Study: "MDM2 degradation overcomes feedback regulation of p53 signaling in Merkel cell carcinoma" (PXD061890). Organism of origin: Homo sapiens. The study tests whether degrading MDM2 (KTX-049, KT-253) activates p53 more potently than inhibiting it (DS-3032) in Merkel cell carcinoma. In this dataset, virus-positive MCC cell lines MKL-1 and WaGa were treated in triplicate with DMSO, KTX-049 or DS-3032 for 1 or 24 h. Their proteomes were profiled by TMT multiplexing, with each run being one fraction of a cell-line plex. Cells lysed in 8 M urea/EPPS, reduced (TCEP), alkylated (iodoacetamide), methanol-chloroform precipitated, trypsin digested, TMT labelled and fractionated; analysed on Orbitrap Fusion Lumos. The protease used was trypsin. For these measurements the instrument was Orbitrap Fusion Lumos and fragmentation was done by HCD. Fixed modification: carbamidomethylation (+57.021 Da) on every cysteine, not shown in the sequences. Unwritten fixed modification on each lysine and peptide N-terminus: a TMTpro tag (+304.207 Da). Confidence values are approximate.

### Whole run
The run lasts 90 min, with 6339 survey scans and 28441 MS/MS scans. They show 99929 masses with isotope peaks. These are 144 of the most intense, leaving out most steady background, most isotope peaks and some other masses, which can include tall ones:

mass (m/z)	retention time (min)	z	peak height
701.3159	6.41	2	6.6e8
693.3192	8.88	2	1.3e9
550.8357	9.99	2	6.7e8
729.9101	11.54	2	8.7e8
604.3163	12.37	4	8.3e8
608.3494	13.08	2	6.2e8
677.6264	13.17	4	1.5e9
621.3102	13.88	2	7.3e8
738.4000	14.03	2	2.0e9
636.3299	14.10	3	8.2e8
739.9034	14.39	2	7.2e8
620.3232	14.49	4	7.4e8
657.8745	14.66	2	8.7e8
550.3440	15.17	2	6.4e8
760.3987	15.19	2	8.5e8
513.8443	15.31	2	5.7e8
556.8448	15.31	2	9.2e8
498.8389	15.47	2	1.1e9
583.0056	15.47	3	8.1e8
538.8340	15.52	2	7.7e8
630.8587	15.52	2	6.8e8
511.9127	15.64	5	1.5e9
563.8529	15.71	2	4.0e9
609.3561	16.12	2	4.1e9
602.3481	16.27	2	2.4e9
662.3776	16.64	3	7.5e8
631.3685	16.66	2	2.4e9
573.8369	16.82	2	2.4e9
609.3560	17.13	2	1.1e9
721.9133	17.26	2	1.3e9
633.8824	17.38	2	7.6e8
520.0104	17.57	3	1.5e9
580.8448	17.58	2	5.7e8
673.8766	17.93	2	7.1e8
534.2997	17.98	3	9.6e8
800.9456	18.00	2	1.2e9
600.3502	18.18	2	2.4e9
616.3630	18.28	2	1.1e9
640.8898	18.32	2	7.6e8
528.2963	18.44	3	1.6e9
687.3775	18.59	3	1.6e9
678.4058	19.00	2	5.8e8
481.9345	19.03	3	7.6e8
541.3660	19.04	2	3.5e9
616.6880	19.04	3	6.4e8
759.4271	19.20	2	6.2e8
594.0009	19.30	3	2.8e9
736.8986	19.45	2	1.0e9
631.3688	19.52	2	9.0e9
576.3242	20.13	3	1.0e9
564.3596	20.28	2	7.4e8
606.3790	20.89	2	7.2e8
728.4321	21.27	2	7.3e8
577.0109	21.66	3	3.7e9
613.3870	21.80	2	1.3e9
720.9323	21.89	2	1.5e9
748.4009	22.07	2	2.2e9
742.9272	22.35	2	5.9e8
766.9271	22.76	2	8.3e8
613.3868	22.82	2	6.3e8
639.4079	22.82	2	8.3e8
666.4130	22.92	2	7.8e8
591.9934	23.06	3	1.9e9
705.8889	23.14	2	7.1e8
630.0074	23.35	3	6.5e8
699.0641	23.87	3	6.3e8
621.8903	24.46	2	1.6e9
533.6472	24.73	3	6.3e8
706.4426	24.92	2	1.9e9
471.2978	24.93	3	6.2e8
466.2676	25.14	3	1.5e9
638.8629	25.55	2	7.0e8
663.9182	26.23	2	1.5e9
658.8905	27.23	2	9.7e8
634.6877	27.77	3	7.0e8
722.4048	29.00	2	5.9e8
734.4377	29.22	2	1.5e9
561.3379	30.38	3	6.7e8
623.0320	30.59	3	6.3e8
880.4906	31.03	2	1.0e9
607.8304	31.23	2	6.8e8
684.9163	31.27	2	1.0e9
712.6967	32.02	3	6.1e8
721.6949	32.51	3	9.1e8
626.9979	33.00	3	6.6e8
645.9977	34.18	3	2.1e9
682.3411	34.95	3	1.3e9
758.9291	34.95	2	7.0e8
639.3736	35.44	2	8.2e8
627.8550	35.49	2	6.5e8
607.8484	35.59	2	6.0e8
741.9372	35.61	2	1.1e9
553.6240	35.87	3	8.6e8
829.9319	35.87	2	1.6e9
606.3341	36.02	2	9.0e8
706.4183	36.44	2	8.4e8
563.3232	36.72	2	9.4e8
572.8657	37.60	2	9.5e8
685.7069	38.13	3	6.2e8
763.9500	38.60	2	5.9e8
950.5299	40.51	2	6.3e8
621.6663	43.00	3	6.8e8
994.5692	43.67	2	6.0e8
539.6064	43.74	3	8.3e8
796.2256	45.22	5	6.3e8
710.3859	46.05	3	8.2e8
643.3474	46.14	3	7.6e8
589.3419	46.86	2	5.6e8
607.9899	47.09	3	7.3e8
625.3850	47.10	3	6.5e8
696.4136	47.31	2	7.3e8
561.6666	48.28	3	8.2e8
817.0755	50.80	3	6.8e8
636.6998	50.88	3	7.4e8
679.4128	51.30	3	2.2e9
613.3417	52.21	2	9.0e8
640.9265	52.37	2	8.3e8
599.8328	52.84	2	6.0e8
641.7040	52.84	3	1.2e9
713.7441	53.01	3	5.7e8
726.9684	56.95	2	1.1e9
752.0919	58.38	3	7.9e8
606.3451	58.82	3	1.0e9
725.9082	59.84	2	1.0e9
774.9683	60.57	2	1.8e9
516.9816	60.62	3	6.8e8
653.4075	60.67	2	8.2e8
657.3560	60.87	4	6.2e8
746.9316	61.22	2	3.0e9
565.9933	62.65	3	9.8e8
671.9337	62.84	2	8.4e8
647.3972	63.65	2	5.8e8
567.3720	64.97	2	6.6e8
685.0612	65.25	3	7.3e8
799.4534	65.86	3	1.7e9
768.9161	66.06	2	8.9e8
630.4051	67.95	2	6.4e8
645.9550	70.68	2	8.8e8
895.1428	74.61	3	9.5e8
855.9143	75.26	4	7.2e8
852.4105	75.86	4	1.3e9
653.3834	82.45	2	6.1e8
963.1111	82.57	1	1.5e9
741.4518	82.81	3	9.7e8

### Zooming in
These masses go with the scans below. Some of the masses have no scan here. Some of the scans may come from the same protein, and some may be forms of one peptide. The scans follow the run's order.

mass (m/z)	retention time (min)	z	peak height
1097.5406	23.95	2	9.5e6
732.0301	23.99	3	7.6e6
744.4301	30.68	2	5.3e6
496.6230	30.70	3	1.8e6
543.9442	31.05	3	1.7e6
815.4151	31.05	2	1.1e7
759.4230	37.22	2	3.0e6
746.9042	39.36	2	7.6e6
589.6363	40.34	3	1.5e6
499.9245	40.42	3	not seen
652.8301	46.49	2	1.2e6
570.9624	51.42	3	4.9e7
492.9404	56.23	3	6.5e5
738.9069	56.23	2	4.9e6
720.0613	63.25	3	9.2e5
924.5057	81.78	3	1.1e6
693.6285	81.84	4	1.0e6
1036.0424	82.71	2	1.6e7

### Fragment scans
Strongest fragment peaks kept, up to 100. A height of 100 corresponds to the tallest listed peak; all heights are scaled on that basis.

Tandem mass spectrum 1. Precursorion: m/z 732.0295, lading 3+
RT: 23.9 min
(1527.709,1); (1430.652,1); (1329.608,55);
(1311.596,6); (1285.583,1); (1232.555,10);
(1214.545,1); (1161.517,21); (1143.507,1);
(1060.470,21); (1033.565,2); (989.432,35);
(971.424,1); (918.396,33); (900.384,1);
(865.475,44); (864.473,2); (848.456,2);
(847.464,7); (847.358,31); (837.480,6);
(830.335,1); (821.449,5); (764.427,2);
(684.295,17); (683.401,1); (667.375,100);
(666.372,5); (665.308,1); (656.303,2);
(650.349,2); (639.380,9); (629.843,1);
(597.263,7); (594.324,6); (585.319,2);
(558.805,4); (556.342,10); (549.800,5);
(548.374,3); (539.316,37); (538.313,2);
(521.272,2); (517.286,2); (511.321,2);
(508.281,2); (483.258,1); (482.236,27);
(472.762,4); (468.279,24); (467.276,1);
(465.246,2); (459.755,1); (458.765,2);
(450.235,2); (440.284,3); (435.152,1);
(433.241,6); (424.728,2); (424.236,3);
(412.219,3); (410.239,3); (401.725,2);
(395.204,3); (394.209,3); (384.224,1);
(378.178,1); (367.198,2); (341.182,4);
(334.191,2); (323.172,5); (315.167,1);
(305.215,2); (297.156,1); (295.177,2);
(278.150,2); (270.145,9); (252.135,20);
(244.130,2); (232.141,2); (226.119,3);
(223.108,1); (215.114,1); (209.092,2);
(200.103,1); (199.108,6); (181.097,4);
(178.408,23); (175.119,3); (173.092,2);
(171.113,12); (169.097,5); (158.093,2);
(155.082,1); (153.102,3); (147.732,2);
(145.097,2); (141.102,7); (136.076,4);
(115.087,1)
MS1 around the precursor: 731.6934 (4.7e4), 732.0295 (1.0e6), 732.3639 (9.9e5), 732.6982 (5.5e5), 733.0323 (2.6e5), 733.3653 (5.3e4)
Peaks accounted for: 667.375 (b3) | 1329.608 (y13) | 865.475 (b5) | 539.316 (b2) | 989.432 (y9) | 918.396 (y8) | 847.358 (y7) | 482.236 (y4) | 468.279 (b1) | 1161.517 (y11) | 1060.470 (y10) | 252.135 (TPA-H2O internal) | 684.295 (y6) | 171.113 (PT-CO internal) | 1232.555 (y12) | 639.380 (a3) | 270.145 (TPA internal) | 141.102 (PA-CO internal) | 847.464 (b5-H2O) | 597.263 (y5) | 199.108 (PT internal) | 1311.596 (y13-H2O) | 837.480 (a5) | 169.097 (PA internal) | 136.076 (imm. Y) | 341.182 (PATA internal) | 181.097 (PT-H2O internal) | 440.284 (a1) | 412.219 (PATAA internal) | 175.119 (y1) | 226.119 (QP internal) | 395.204 (y3) | 656.303 (y13-H2O++) | 1033.565 (b7) | 173.092 (AT internal) | 232.141 (y2) | 145.097 (AT-CO internal) | 511.321 (a2) | 848.456 (b5-NH3) | 305.215 (cleaved tag) | 244.130 (ATA internal) | 367.198 (PTPA internal) | 158.093 (y1-NH3) | 764.427 (b4) | 650.349 (b3-NH3) | 200.103 (AQ internal) | 1214.545 (y12-H2O) | 1143.507 (y11-H2O) | 215.114 (y2-NH3) | 297.156 (AQP internal) | 1527.709 (y15) | 155.082 (AT-H2O internal) | 830.335 (y7-NH3) | 483.258 (PATAAA internal) | 378.178 (y3-NH3) | 665.308 (y13++) | 900.384 (y8-H2O) | 315.167 (ATAA internal) | 1430.652 (y14) | 971.424 (y9-H2O)
Peptide: YAQPTPATAAAYSDSYGR 99%

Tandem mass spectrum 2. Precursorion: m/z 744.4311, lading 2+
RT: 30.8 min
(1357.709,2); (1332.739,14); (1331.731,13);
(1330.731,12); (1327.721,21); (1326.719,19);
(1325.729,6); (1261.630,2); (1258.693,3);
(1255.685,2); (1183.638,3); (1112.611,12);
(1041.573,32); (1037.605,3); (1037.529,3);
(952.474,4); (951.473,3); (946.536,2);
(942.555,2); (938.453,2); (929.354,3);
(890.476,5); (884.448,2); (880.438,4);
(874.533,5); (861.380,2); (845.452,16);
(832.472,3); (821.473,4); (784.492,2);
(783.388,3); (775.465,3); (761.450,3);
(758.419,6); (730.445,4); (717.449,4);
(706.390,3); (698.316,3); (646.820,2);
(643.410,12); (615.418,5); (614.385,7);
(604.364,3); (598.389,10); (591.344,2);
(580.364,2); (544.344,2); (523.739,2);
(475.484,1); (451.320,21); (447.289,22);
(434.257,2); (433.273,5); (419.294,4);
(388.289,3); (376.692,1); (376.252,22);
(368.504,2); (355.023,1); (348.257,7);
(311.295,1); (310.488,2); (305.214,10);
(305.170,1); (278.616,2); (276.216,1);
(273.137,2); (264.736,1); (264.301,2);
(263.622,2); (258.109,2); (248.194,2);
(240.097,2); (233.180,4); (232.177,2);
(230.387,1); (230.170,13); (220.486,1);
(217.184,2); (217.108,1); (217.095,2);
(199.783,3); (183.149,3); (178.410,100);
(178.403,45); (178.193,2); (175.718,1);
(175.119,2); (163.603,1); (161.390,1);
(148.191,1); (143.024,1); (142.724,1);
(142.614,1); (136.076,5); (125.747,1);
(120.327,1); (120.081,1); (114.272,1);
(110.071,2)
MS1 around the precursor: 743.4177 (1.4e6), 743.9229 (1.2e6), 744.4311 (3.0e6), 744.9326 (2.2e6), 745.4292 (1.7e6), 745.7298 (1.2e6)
Peaks accounted for: 1041.573 (y6) | 376.252 (b1) | 447.289 (b2) | 451.320 (y1) | 845.452 (y4) | 643.410 (b4) | 1112.611 (y7) | 598.389 (y2) | 305.214 (cleaved tag) | 348.257 (a1) | 758.419 (y3) | 890.476 (b6) | 615.418 (a4) | 730.445 (b5) | 419.294 (a2) | 544.344 (b3) | 120.081 (imm. F)
Peptide: AAPVSCFK 99%
Looks chimeric with: SQALAVYK, charge 2, m/z 744.46; its peaks: 591.344 (b3) | 614.385 (y2) | 775.465 (b5) | 784.492 (y4) | 874.533 (b6)

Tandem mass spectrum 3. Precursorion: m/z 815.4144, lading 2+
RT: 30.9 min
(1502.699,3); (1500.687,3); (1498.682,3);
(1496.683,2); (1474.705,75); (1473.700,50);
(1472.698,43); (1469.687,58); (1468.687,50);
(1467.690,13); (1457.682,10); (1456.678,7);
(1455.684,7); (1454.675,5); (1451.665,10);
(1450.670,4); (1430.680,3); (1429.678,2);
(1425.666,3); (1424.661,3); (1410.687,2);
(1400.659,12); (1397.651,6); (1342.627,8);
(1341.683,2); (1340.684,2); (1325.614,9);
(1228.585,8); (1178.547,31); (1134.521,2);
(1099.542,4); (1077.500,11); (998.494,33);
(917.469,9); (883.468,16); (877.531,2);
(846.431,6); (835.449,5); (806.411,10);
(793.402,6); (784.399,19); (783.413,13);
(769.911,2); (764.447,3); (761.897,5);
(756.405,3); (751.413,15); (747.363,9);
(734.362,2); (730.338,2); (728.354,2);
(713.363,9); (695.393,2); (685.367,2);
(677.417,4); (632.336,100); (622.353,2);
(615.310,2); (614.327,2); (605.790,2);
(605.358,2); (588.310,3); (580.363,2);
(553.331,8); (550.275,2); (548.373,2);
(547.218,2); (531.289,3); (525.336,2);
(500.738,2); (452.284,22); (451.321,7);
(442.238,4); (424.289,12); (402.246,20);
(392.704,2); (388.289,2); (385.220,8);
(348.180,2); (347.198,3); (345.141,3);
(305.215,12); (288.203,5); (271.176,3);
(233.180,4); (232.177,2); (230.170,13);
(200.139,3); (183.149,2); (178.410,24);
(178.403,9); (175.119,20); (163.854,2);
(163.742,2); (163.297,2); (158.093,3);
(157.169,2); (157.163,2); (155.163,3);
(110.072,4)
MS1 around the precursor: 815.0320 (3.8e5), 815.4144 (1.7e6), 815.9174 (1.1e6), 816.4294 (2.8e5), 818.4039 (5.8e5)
Peaks accounted for: 632.336 (y5) | 998.494 (b6) | 1178.547 (y10) | 452.284 (b1) | 175.119 (y1) | 402.246 (y3) | 784.399 (b4) | 883.468 (b5) | 305.215 (cleaved tag) | 424.289 (a1) | 1077.500 (y9) | 806.411 (precursor-H2O++) | 747.363 (y6) | 917.469 (y8) | 713.363 (b3) | 385.220 (y3-NH3) | 1228.585 (b8) | 1342.627 (b9) | 553.331 (b2) | 846.431 (y7) | 288.203 (y2) | 1099.542 (b7) | 756.405 (a4) | 271.176 (y2-NH3) | 158.093 (y1-NH3) | 531.289 (y4) | 345.141 (TEN internal) | 685.367 (a3) | 730.338 (y6-NH3) | 614.327 (y5-H2O) | 615.310 (y5-NH3) | 525.336 (a2)
Peptide: FTCAVDTENIR 99%

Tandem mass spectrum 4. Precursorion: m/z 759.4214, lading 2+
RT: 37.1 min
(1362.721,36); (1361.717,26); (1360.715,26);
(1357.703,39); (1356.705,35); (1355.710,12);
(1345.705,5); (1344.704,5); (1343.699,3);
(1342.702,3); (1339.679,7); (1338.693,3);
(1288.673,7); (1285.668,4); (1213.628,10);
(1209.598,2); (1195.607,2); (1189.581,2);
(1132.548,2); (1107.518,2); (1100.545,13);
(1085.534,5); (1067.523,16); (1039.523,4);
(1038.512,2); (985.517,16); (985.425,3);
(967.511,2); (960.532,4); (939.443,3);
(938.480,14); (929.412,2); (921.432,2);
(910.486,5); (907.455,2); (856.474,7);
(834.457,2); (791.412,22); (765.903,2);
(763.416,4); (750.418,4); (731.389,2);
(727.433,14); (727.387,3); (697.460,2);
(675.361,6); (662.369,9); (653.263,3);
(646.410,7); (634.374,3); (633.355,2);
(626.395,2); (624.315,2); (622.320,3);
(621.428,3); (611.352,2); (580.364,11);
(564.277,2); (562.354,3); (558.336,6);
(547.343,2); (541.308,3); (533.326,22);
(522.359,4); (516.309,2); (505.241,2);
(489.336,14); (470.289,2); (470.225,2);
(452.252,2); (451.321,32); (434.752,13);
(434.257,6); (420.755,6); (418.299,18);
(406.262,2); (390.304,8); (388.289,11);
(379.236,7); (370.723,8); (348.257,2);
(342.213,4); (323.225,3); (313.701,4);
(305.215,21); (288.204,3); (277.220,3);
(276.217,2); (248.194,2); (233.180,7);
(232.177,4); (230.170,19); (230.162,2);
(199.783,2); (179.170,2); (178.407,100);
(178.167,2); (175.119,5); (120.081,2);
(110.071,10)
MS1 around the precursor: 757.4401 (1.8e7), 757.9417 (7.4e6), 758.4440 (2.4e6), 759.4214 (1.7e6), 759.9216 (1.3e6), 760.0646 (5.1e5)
Peaks accounted for: 451.321 (y1) | 533.326 (b2) | 791.412 (b4) | 305.215 (cleaved tag) | 418.299 (b1) | 1067.523 (b6) | 985.517 (y5) | 727.433 (y3) | 938.480 (b5) | 1100.545 (y6) | 580.364 (y2) | 662.369 (b3) | 390.304 (a1) | 856.474 (y4) | 910.486 (a5) | 750.418 (precursor-H2O++) | 763.416 (a4) | 1039.523 (a6) | 562.354 (y2-H2O) | 634.374 (a3) | 967.511 (y5-H2O) | 120.081 (imm. F)
Peptide: LDEEFEK 99%

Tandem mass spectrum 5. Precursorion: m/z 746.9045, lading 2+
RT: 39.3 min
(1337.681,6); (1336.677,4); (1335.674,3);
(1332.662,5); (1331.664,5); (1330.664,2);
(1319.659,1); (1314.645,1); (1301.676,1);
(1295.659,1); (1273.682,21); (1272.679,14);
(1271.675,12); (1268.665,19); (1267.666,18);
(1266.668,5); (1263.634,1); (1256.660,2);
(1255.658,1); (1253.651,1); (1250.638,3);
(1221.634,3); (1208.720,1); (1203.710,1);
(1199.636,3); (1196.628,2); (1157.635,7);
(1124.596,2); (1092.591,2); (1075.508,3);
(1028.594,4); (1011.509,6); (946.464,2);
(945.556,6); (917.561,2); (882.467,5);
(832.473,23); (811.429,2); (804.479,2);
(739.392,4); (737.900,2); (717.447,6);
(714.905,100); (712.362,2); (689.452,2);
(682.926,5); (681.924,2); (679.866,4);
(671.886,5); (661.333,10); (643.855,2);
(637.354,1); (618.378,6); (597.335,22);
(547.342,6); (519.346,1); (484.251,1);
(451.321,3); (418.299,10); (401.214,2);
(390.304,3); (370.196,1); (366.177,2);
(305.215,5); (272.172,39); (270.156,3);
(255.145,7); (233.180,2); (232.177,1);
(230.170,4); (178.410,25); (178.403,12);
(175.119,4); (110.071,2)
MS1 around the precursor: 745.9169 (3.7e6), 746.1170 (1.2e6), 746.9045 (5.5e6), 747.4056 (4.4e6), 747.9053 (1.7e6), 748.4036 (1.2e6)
Peaks accounted for: 714.905 (precursor-CH4SO++) | 272.172 (y2) | 832.473 (b5) | 597.335 (y5-CH4SO) | 418.299 (b1) | 661.333 (y5) | 255.145 (y2-NH3) | 1157.635 (b8-CH4SO) | 547.342 (b2) | 1011.509 (y9-CH4SO) | 618.378 (b3) | 717.447 (b4) | 945.556 (b6) | 882.467 (y8-CH4SO) | 305.215 (cleaved tag) | 1028.594 (b7-CH4SO) | 175.119 (y1) | 390.304 (a1) | 1075.508 (y9) | 1221.634 (b8) | 737.900 (precursor-H2O++) | 689.452 (a4) | 917.561 (a6) | 804.479 (a5) | 1092.591 (b7) | 946.464 (y8) | 712.362 (y6-CH4SO) | 401.214 (y3) | 811.429 (y7-CH4SO) | 519.346 (a2) | 484.251 (y4-CH4SO)
Peptide: LEAVDLM(+15.99)EPR 99%

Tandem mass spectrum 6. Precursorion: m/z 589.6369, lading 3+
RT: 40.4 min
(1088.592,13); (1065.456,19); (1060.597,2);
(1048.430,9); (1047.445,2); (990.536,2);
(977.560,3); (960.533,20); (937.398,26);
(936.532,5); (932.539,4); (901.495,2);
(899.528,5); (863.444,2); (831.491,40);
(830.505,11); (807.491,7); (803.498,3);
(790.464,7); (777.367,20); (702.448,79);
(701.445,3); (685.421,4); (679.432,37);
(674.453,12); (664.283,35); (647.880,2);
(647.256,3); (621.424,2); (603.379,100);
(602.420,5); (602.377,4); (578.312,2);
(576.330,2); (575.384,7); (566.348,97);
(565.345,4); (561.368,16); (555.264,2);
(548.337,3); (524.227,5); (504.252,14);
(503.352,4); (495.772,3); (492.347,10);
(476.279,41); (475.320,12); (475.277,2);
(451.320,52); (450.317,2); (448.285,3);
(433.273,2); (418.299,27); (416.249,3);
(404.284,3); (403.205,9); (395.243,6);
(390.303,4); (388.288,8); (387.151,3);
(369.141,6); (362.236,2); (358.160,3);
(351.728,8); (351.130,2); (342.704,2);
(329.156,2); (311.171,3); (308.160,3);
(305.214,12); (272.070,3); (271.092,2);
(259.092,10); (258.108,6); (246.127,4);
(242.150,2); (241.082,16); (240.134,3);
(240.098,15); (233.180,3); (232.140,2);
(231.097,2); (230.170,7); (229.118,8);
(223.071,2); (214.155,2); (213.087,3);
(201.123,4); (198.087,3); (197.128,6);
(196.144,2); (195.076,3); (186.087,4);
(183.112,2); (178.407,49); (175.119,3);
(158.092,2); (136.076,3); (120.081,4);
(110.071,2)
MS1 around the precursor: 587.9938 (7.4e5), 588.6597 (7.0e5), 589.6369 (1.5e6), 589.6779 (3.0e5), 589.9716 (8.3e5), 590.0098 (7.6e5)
Peaks accounted for: 702.448 (b4) | 476.279 (b2) | 664.283 (y6) | 937.398 (y8) | 777.367 (y7) | 1065.456 (y9) | 561.368 (a3) | 504.252 (y5) | 674.453 (a4) | 305.214 (cleaved tag) | 830.505 (b5) | 1048.430 (y9-NH3) | 403.205 (y4) | 524.227 (y9-H2O++) | 685.421 (b4-NH3) | 175.119 (y1) | 647.256 (y6-NH3) | 448.285 (a2) | 1047.445 (y9-H2O) | 158.092 (y1-NH3) | 232.140 (y2) | 990.536 (b6) | 329.156 (y3-NH3) | 362.236 (b1)
Peptide: GNLLQCICTGNGR 99%
Looks chimeric with: IGQVEEQIDK, charge 3, m/z 589.68; its peaks: 451.320 (y1) | 475.320 (b2) | 566.348 (y2) | 603.379 (b3) | 679.432 (y3) | 807.491 (y4) | 831.491 (b5) | 936.532 (y5) | 960.533 (b6) | 1088.592 (b7)

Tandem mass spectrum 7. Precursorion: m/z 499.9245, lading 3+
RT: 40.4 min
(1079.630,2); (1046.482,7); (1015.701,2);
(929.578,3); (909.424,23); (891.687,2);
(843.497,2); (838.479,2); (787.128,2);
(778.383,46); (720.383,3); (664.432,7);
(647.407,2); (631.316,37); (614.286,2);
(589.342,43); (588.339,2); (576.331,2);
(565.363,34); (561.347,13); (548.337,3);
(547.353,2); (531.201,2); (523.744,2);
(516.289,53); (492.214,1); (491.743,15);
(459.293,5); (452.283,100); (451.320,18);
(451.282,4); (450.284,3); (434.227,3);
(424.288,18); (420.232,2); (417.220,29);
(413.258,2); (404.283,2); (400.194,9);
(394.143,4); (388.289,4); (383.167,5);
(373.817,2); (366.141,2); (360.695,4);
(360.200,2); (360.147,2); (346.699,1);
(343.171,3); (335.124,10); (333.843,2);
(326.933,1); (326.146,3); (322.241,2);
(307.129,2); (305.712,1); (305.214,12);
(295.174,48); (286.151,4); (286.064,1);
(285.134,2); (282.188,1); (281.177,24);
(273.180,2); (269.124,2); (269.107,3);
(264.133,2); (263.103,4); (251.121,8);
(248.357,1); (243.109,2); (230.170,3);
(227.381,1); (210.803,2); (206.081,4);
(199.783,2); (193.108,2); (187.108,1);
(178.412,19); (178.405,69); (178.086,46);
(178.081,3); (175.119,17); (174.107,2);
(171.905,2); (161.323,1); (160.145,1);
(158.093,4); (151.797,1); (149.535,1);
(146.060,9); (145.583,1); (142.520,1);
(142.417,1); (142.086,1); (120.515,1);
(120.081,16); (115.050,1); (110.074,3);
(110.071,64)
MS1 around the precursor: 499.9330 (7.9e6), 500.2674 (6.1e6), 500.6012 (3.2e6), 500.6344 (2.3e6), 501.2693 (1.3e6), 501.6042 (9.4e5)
Peaks accounted for: 452.283 (b1) | 110.071 (imm. H) | 516.289 (y5) | 295.174 (b2++) | 778.383 (y7) | 589.342 (b2) | 631.316 (y6) | 417.220 (y4) | 909.424 (y8) | 424.288 (a1) | 175.119 (y1) | 120.081 (imm. F) | 491.743 (b5++) | 561.347 (a2) | 305.214 (cleaved tag) | 400.194 (y4-NH3) | 1046.482 (y9) | 286.151 (y2-NH3) | 394.143 (MFD internal) | 263.103 (FD internal) | 158.093 (y1-NH3) | 360.695 (b3++) | 269.107 (HM internal) | 720.383 (b3) | 343.171 (y3-NH3) | 434.227 (b4++) | 614.286 (y6-NH3) | 523.744 (y9++) | 531.201 (HMFD internal) | 243.109 (GGQ internal) | 360.200 (y3) | 115.050 (GG internal)
Peptide: FHMFDVGGQR 99%

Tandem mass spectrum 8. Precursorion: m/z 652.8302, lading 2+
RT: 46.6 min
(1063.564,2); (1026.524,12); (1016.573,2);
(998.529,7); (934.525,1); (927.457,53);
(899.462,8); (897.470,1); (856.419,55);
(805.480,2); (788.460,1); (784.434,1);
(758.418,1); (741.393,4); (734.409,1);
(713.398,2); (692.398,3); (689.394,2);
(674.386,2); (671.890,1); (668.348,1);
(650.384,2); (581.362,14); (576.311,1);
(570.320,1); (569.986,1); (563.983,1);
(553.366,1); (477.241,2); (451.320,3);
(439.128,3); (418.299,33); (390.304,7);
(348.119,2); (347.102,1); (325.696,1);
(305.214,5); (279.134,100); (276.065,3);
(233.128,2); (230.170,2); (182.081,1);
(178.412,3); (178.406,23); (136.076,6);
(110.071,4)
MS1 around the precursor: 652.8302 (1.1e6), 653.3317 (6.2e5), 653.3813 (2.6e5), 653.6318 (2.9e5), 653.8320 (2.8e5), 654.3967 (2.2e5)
Peaks accounted for: 279.134 (y2) | 856.419 (b4) | 927.457 (b5) | 418.299 (b1) | 581.362 (b2) | 1026.524 (b6) | 899.462 (a5) | 998.529 (a6) | 390.304 (a1) | 136.076 (imm. Y) | 305.214 (cleaved tag) | 741.393 (b3) | 439.128 (YCD internal) | 276.065 (CD internal) | 713.398 (a3) | 182.081 (y1) | 347.102 (CDA internal) | 553.366 (a2)
Peptide: IYCDAVPY 99%

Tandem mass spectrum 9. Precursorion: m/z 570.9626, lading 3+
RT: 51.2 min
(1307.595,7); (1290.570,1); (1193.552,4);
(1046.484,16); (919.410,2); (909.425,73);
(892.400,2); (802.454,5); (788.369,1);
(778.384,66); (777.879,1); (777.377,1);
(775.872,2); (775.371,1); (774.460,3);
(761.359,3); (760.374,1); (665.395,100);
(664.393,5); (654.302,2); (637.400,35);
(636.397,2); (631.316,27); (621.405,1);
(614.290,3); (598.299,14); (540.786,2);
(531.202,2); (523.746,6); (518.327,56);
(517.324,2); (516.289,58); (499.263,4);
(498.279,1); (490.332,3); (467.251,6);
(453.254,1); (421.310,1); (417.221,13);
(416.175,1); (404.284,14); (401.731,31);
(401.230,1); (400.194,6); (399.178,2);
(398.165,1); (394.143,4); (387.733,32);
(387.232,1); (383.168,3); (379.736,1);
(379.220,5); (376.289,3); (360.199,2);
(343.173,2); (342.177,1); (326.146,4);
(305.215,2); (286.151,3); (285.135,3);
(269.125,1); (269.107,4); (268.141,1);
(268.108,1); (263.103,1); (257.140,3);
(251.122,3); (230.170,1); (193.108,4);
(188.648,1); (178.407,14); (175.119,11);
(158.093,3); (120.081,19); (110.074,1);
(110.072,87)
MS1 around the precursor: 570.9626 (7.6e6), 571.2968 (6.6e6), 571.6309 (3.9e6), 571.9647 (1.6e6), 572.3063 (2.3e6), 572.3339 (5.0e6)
Against scan 7, the neutral mass is about 213.11 Da heavier. The peaks in common include that scan's y3, y4, y5, y6, y7, y8, y9 and y9++. Shifted by that mass, divided by the ion's charge: that scan's b1 to 665.395 (b3 here), b2 to 802.454 (b4 here), b2++ to 401.731 (b4++ here), b3++ to 467.251 (b5++ here), b4++ to 540.786 (b6++ here).
Peaks accounted for: 665.395 (b3) | 110.072 (imm. H) | 909.425 (y8) | 778.384 (y7) | 516.289 (y5) | 518.327 (b2) | 637.400 (a3) | 401.731 (b4++) | 631.316 (y6) | 120.081 (imm. F) | 1046.484 (y9) | 404.284 (b1) | 598.299 (b7++) | 417.221 (y4) | 175.119 (y1) | 1307.595 (y11) | 467.251 (b5++) | 523.746 (y9++) | 400.194 (y4-NH3) | 802.454 (b4) | 394.143 (MFD internal) | 1193.552 (y10) | 269.107 (HM internal) | 499.263 (y5-NH3) | 286.151 (y2-NH3) | 376.289 (a1) | 490.332 (a2) | 257.140 (FH-CO internal) | 158.093 (y1-NH3) | 614.290 (y6-NH3) | 761.359 (y7-NH3) | 285.135 (FH internal) | 774.460 (a4) | 343.173 (y3-NH3) | 892.400 (y8-NH3) | 360.199 (y3) | 531.202 (HMFD internal) | 305.215 (cleaved tag) | 654.302 (y11++) | 540.786 (b6++) | 399.178 (NFH internal) | 760.374 (y7-H2O) | 1290.570 (y11-NH3) | 342.177 (VGGQ internal) | 263.103 (FD internal) | 416.175 (FHM internal)
Peptide: VNFHMFDVGGQR 99%

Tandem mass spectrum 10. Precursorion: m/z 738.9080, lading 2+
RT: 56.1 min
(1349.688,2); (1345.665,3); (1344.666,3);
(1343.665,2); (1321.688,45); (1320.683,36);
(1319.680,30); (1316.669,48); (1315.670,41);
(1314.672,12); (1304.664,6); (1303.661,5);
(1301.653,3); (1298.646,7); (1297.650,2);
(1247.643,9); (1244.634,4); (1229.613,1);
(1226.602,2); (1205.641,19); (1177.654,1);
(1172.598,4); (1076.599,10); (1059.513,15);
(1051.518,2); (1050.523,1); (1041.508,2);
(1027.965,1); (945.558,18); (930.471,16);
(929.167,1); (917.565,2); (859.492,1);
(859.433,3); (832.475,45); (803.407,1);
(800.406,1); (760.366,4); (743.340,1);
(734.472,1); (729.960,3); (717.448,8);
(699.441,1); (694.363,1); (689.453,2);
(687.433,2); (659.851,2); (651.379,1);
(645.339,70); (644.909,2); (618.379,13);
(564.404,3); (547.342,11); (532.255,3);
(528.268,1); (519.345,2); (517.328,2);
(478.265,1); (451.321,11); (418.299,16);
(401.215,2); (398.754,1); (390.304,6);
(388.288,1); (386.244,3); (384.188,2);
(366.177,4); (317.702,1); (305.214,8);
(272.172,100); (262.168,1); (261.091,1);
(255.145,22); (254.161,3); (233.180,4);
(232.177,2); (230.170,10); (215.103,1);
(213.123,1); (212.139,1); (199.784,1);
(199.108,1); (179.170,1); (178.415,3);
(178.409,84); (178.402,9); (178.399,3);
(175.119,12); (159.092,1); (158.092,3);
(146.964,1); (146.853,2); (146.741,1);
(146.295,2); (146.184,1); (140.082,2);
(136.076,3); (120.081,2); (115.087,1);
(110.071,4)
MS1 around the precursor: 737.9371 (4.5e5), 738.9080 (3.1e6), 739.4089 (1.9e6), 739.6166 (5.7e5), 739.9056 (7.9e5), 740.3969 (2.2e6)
Compared with scan 5, this peptide measures about 15.99 Da lighter. Recurring here: scan 5's b2, b3, b4, b5, b6, y1, y2 and y3. Shifted by that mass: scan 5's b7 to 1076.599, b8 to 1205.641, y5 to 645.339, y8 to 930.471, y9 to 1059.513.
Peaks accounted for: 272.172 (y2) | 645.339 (y5) | 832.475 (b5) | 255.145 (y2-NH3) | 1205.641 (b8) | 945.558 (b6) | 930.471 (y8) | 418.299 (b1) | 1059.513 (y9) | 618.379 (b3) | 175.119 (y1) | 547.342 (b2) | 1076.599 (b7) | 717.448 (b4) | 305.214 (cleaved tag) | 390.304 (a1) | 760.366 (y6) | 532.255 (y4) | 859.433 (y7) | 158.092 (y1-NH3) | 254.161 (y2-H2O) | 401.215 (y3) | 1041.508 (y9-H2O) | 384.188 (y3-NH3) | 519.345 (a2) | 917.565 (a6) | 689.453 (a4) | 743.340 (y6-NH3) | 215.103 (VD internal) | 699.441 (b4-H2O) | 261.091 (ME internal) | 1177.654 (a8)
Peptide: LEAVDLMEPR 99%

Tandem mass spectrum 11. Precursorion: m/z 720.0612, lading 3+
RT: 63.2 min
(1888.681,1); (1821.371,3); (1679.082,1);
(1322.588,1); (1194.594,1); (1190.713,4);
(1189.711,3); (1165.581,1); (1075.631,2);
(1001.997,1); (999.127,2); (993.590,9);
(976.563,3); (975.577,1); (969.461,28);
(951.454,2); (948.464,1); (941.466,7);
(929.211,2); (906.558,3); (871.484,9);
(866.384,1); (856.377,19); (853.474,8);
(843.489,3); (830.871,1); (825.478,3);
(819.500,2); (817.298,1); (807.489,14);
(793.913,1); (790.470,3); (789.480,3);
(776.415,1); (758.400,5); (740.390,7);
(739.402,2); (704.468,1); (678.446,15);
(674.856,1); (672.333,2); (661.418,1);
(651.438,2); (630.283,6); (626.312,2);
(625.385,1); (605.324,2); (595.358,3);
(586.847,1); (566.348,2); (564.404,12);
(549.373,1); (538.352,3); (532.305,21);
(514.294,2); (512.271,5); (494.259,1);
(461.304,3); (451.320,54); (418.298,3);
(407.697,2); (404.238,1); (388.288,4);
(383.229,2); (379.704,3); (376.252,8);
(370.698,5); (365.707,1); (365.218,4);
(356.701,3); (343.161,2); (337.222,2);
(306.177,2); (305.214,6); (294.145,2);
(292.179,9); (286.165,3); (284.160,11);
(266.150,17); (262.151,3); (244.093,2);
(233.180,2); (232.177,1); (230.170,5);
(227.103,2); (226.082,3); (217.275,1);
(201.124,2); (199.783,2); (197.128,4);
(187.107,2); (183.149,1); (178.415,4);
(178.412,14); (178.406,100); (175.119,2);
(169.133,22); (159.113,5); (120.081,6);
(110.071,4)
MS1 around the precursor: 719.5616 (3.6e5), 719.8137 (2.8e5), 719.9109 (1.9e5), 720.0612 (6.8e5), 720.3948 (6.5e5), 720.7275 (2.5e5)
Peaks accounted for: 451.320 (y1) | 969.461 (b6) | 532.305 (b3-H3PO4) | 856.377 (b5) | 266.150 (PVS-H2O internal) | 678.446 (y3) | 807.489 (y4) | 564.404 (y2) | 284.160 (PVS internal) | 993.590 (y6) | 871.484 (b6-H3PO4) | 376.252 (b1) | 941.466 (a6) | 305.214 (cleaved tag) | 630.283 (b3) | 758.400 (b5-H3PO4) | 512.271 (PVSVE internal) | 1190.713 (y8 isotope) | 906.558 (y5) | 595.358 (y8++) | 976.563 (y6-NH3) | 790.470 (y4-NH3) | 1189.711 (y8) | 789.480 (y4-H2O) | 626.312 (PVSVEN internal) | 383.229 (PVSV internal) | 951.454 (b6-H2O) | 343.161 (VEN internal) | 1075.631 (y7-NH3) | 586.847 (y8-NH3++) | 1165.581 (b8) | 975.577 (y6-H2O) | 661.418 (y3-NH3)
Peptide: ASS(+79.97)PELPVSVENIK 85%; AS(+79.97)SPELPVSVENIK 15%
The site of the modification is ambiguous.

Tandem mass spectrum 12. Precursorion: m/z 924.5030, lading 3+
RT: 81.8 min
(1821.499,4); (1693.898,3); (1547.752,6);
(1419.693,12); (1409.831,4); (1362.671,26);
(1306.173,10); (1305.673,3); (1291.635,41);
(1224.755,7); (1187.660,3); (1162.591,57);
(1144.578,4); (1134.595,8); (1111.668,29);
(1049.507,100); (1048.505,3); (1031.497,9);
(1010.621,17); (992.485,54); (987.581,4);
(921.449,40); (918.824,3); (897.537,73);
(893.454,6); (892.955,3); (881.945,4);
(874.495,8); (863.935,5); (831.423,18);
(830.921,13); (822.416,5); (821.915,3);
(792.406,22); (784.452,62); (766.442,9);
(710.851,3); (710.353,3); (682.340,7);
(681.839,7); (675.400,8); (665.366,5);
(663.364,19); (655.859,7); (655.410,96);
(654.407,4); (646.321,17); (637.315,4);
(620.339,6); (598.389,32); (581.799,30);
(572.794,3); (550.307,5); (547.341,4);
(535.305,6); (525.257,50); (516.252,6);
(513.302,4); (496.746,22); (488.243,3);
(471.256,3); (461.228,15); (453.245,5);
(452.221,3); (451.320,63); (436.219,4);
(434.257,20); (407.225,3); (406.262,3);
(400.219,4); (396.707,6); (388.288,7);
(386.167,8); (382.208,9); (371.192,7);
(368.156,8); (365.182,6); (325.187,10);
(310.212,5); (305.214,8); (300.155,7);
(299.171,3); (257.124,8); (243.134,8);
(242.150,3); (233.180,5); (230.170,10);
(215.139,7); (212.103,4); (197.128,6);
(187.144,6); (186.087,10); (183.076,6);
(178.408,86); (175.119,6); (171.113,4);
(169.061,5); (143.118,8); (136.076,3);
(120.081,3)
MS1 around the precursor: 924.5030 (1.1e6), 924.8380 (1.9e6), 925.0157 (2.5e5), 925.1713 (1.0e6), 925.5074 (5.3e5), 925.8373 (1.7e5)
Peaks accounted for: 1049.507 (b7) | 655.410 (y3) | 897.537 (y5) | 451.320 (y1) | 784.452 (y4) | 1162.591 (b8) | 992.485 (b6) | 1291.635 (b9) | 921.449 (b5) | 598.389 (y2) | 1111.668 (y7) | 1362.671 (b10) | 792.406 (b4) | 434.257 (b1) | 663.364 (b3) | 1010.621 (y6) | 1419.693 (b11) | 186.087 (GQ internal) | 766.442 (y4-H2O) | 1031.497 (b7-H2O) | 386.167 (EAGQ internal) | 257.124 (AGQ internal) | 143.118 (GI-CO internal) | 1134.595 (a8) | 243.134 (IE internal) | 305.214 (cleaved tag) | 371.192 (EAGI internal) | 215.139 (LT internal) | 300.155 (GIE internal) | 1224.755 (y8) | 187.144 (LT-CO internal) | 1547.752 (b12) | 893.454 (a5) | 535.305 (b2) | 197.128 (LT-H2O internal) | 1409.831 (y10) | 171.113 (GI internal) | 1144.578 (b8-H2O) | 400.219 (GQLT internal) | 120.081 (imm. F) | 299.171 (GQL internal) | 242.150 (QL internal) | 918.824 (precursor-NH3+++) | 406.262 (a1)
Peptide: ETQEEAGIEAGQLTIIEGFK 99%

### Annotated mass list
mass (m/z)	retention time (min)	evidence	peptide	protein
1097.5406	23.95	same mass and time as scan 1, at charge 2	YAQPTPATAAAYSDSYGR	RBFOX1
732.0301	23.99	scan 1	YAQPTPATAAAYSDSYGR	RBFOX1
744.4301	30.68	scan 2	AAPVSCFK	L3MBTL2
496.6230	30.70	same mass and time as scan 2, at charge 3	AAPVSCFK	L3MBTL2
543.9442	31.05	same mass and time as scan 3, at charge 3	FTCAVDTENIR	GNAS (or a close relative)
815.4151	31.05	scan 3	FTCAVDTENIR	GNAS (or a close relative)
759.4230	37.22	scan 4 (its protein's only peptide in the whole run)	LDEEFEK	BBX (rests on one peptide)
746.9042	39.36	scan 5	LEAVDLM(+15.99)EPR	L3MBTL2 (or a close relative)
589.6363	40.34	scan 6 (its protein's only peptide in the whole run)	GNLLQCICTGNGR	FN1 (rests on one peptide)
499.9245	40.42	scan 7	FHMFDVGGQR	GNAS (or a close relative)
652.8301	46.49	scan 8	IYCDAVPY	L3MBTL2
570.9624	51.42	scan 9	VNFHMFDVGGQR	GNAS (or a close relative)
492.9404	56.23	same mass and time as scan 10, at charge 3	LEAVDLMEPR	L3MBTL2 (or a close relative)
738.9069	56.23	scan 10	LEAVDLMEPR	L3MBTL2 (or a close relative)
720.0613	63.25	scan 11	ASS(+79.97)PELPVSVENIK (site uncertain)	L3MBTL2
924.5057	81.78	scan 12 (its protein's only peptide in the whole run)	ETQEEAGIEAGQLTIIEGFK	NUDT2 (rests on one peptide)
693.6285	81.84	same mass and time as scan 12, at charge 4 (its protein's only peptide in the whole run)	ETQEEAGIEAGQLTIIEGFK	NUDT2 (rests on one peptide)
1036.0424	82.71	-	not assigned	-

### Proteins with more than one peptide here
- Scans 2, 5, 8, 10 and 11: 4 peptides of Lethal(3)malignant brain tumor-like protein 2 (L3MBTL2, Q969R5). These scans cover residues 192-199, 406-413, 542-551 and 687-700 of its 705 residues. 1 of the peptides could also come from a close relative.
- Scans 3, 7 and 9: 3 peptides of Guanine nucleotide-binding protein G(s) subunit alpha isoforms short (GNAS, P63092). These scans cover residues 217-228 and 363-373 of its 394 residues. Each could also come from a close relative.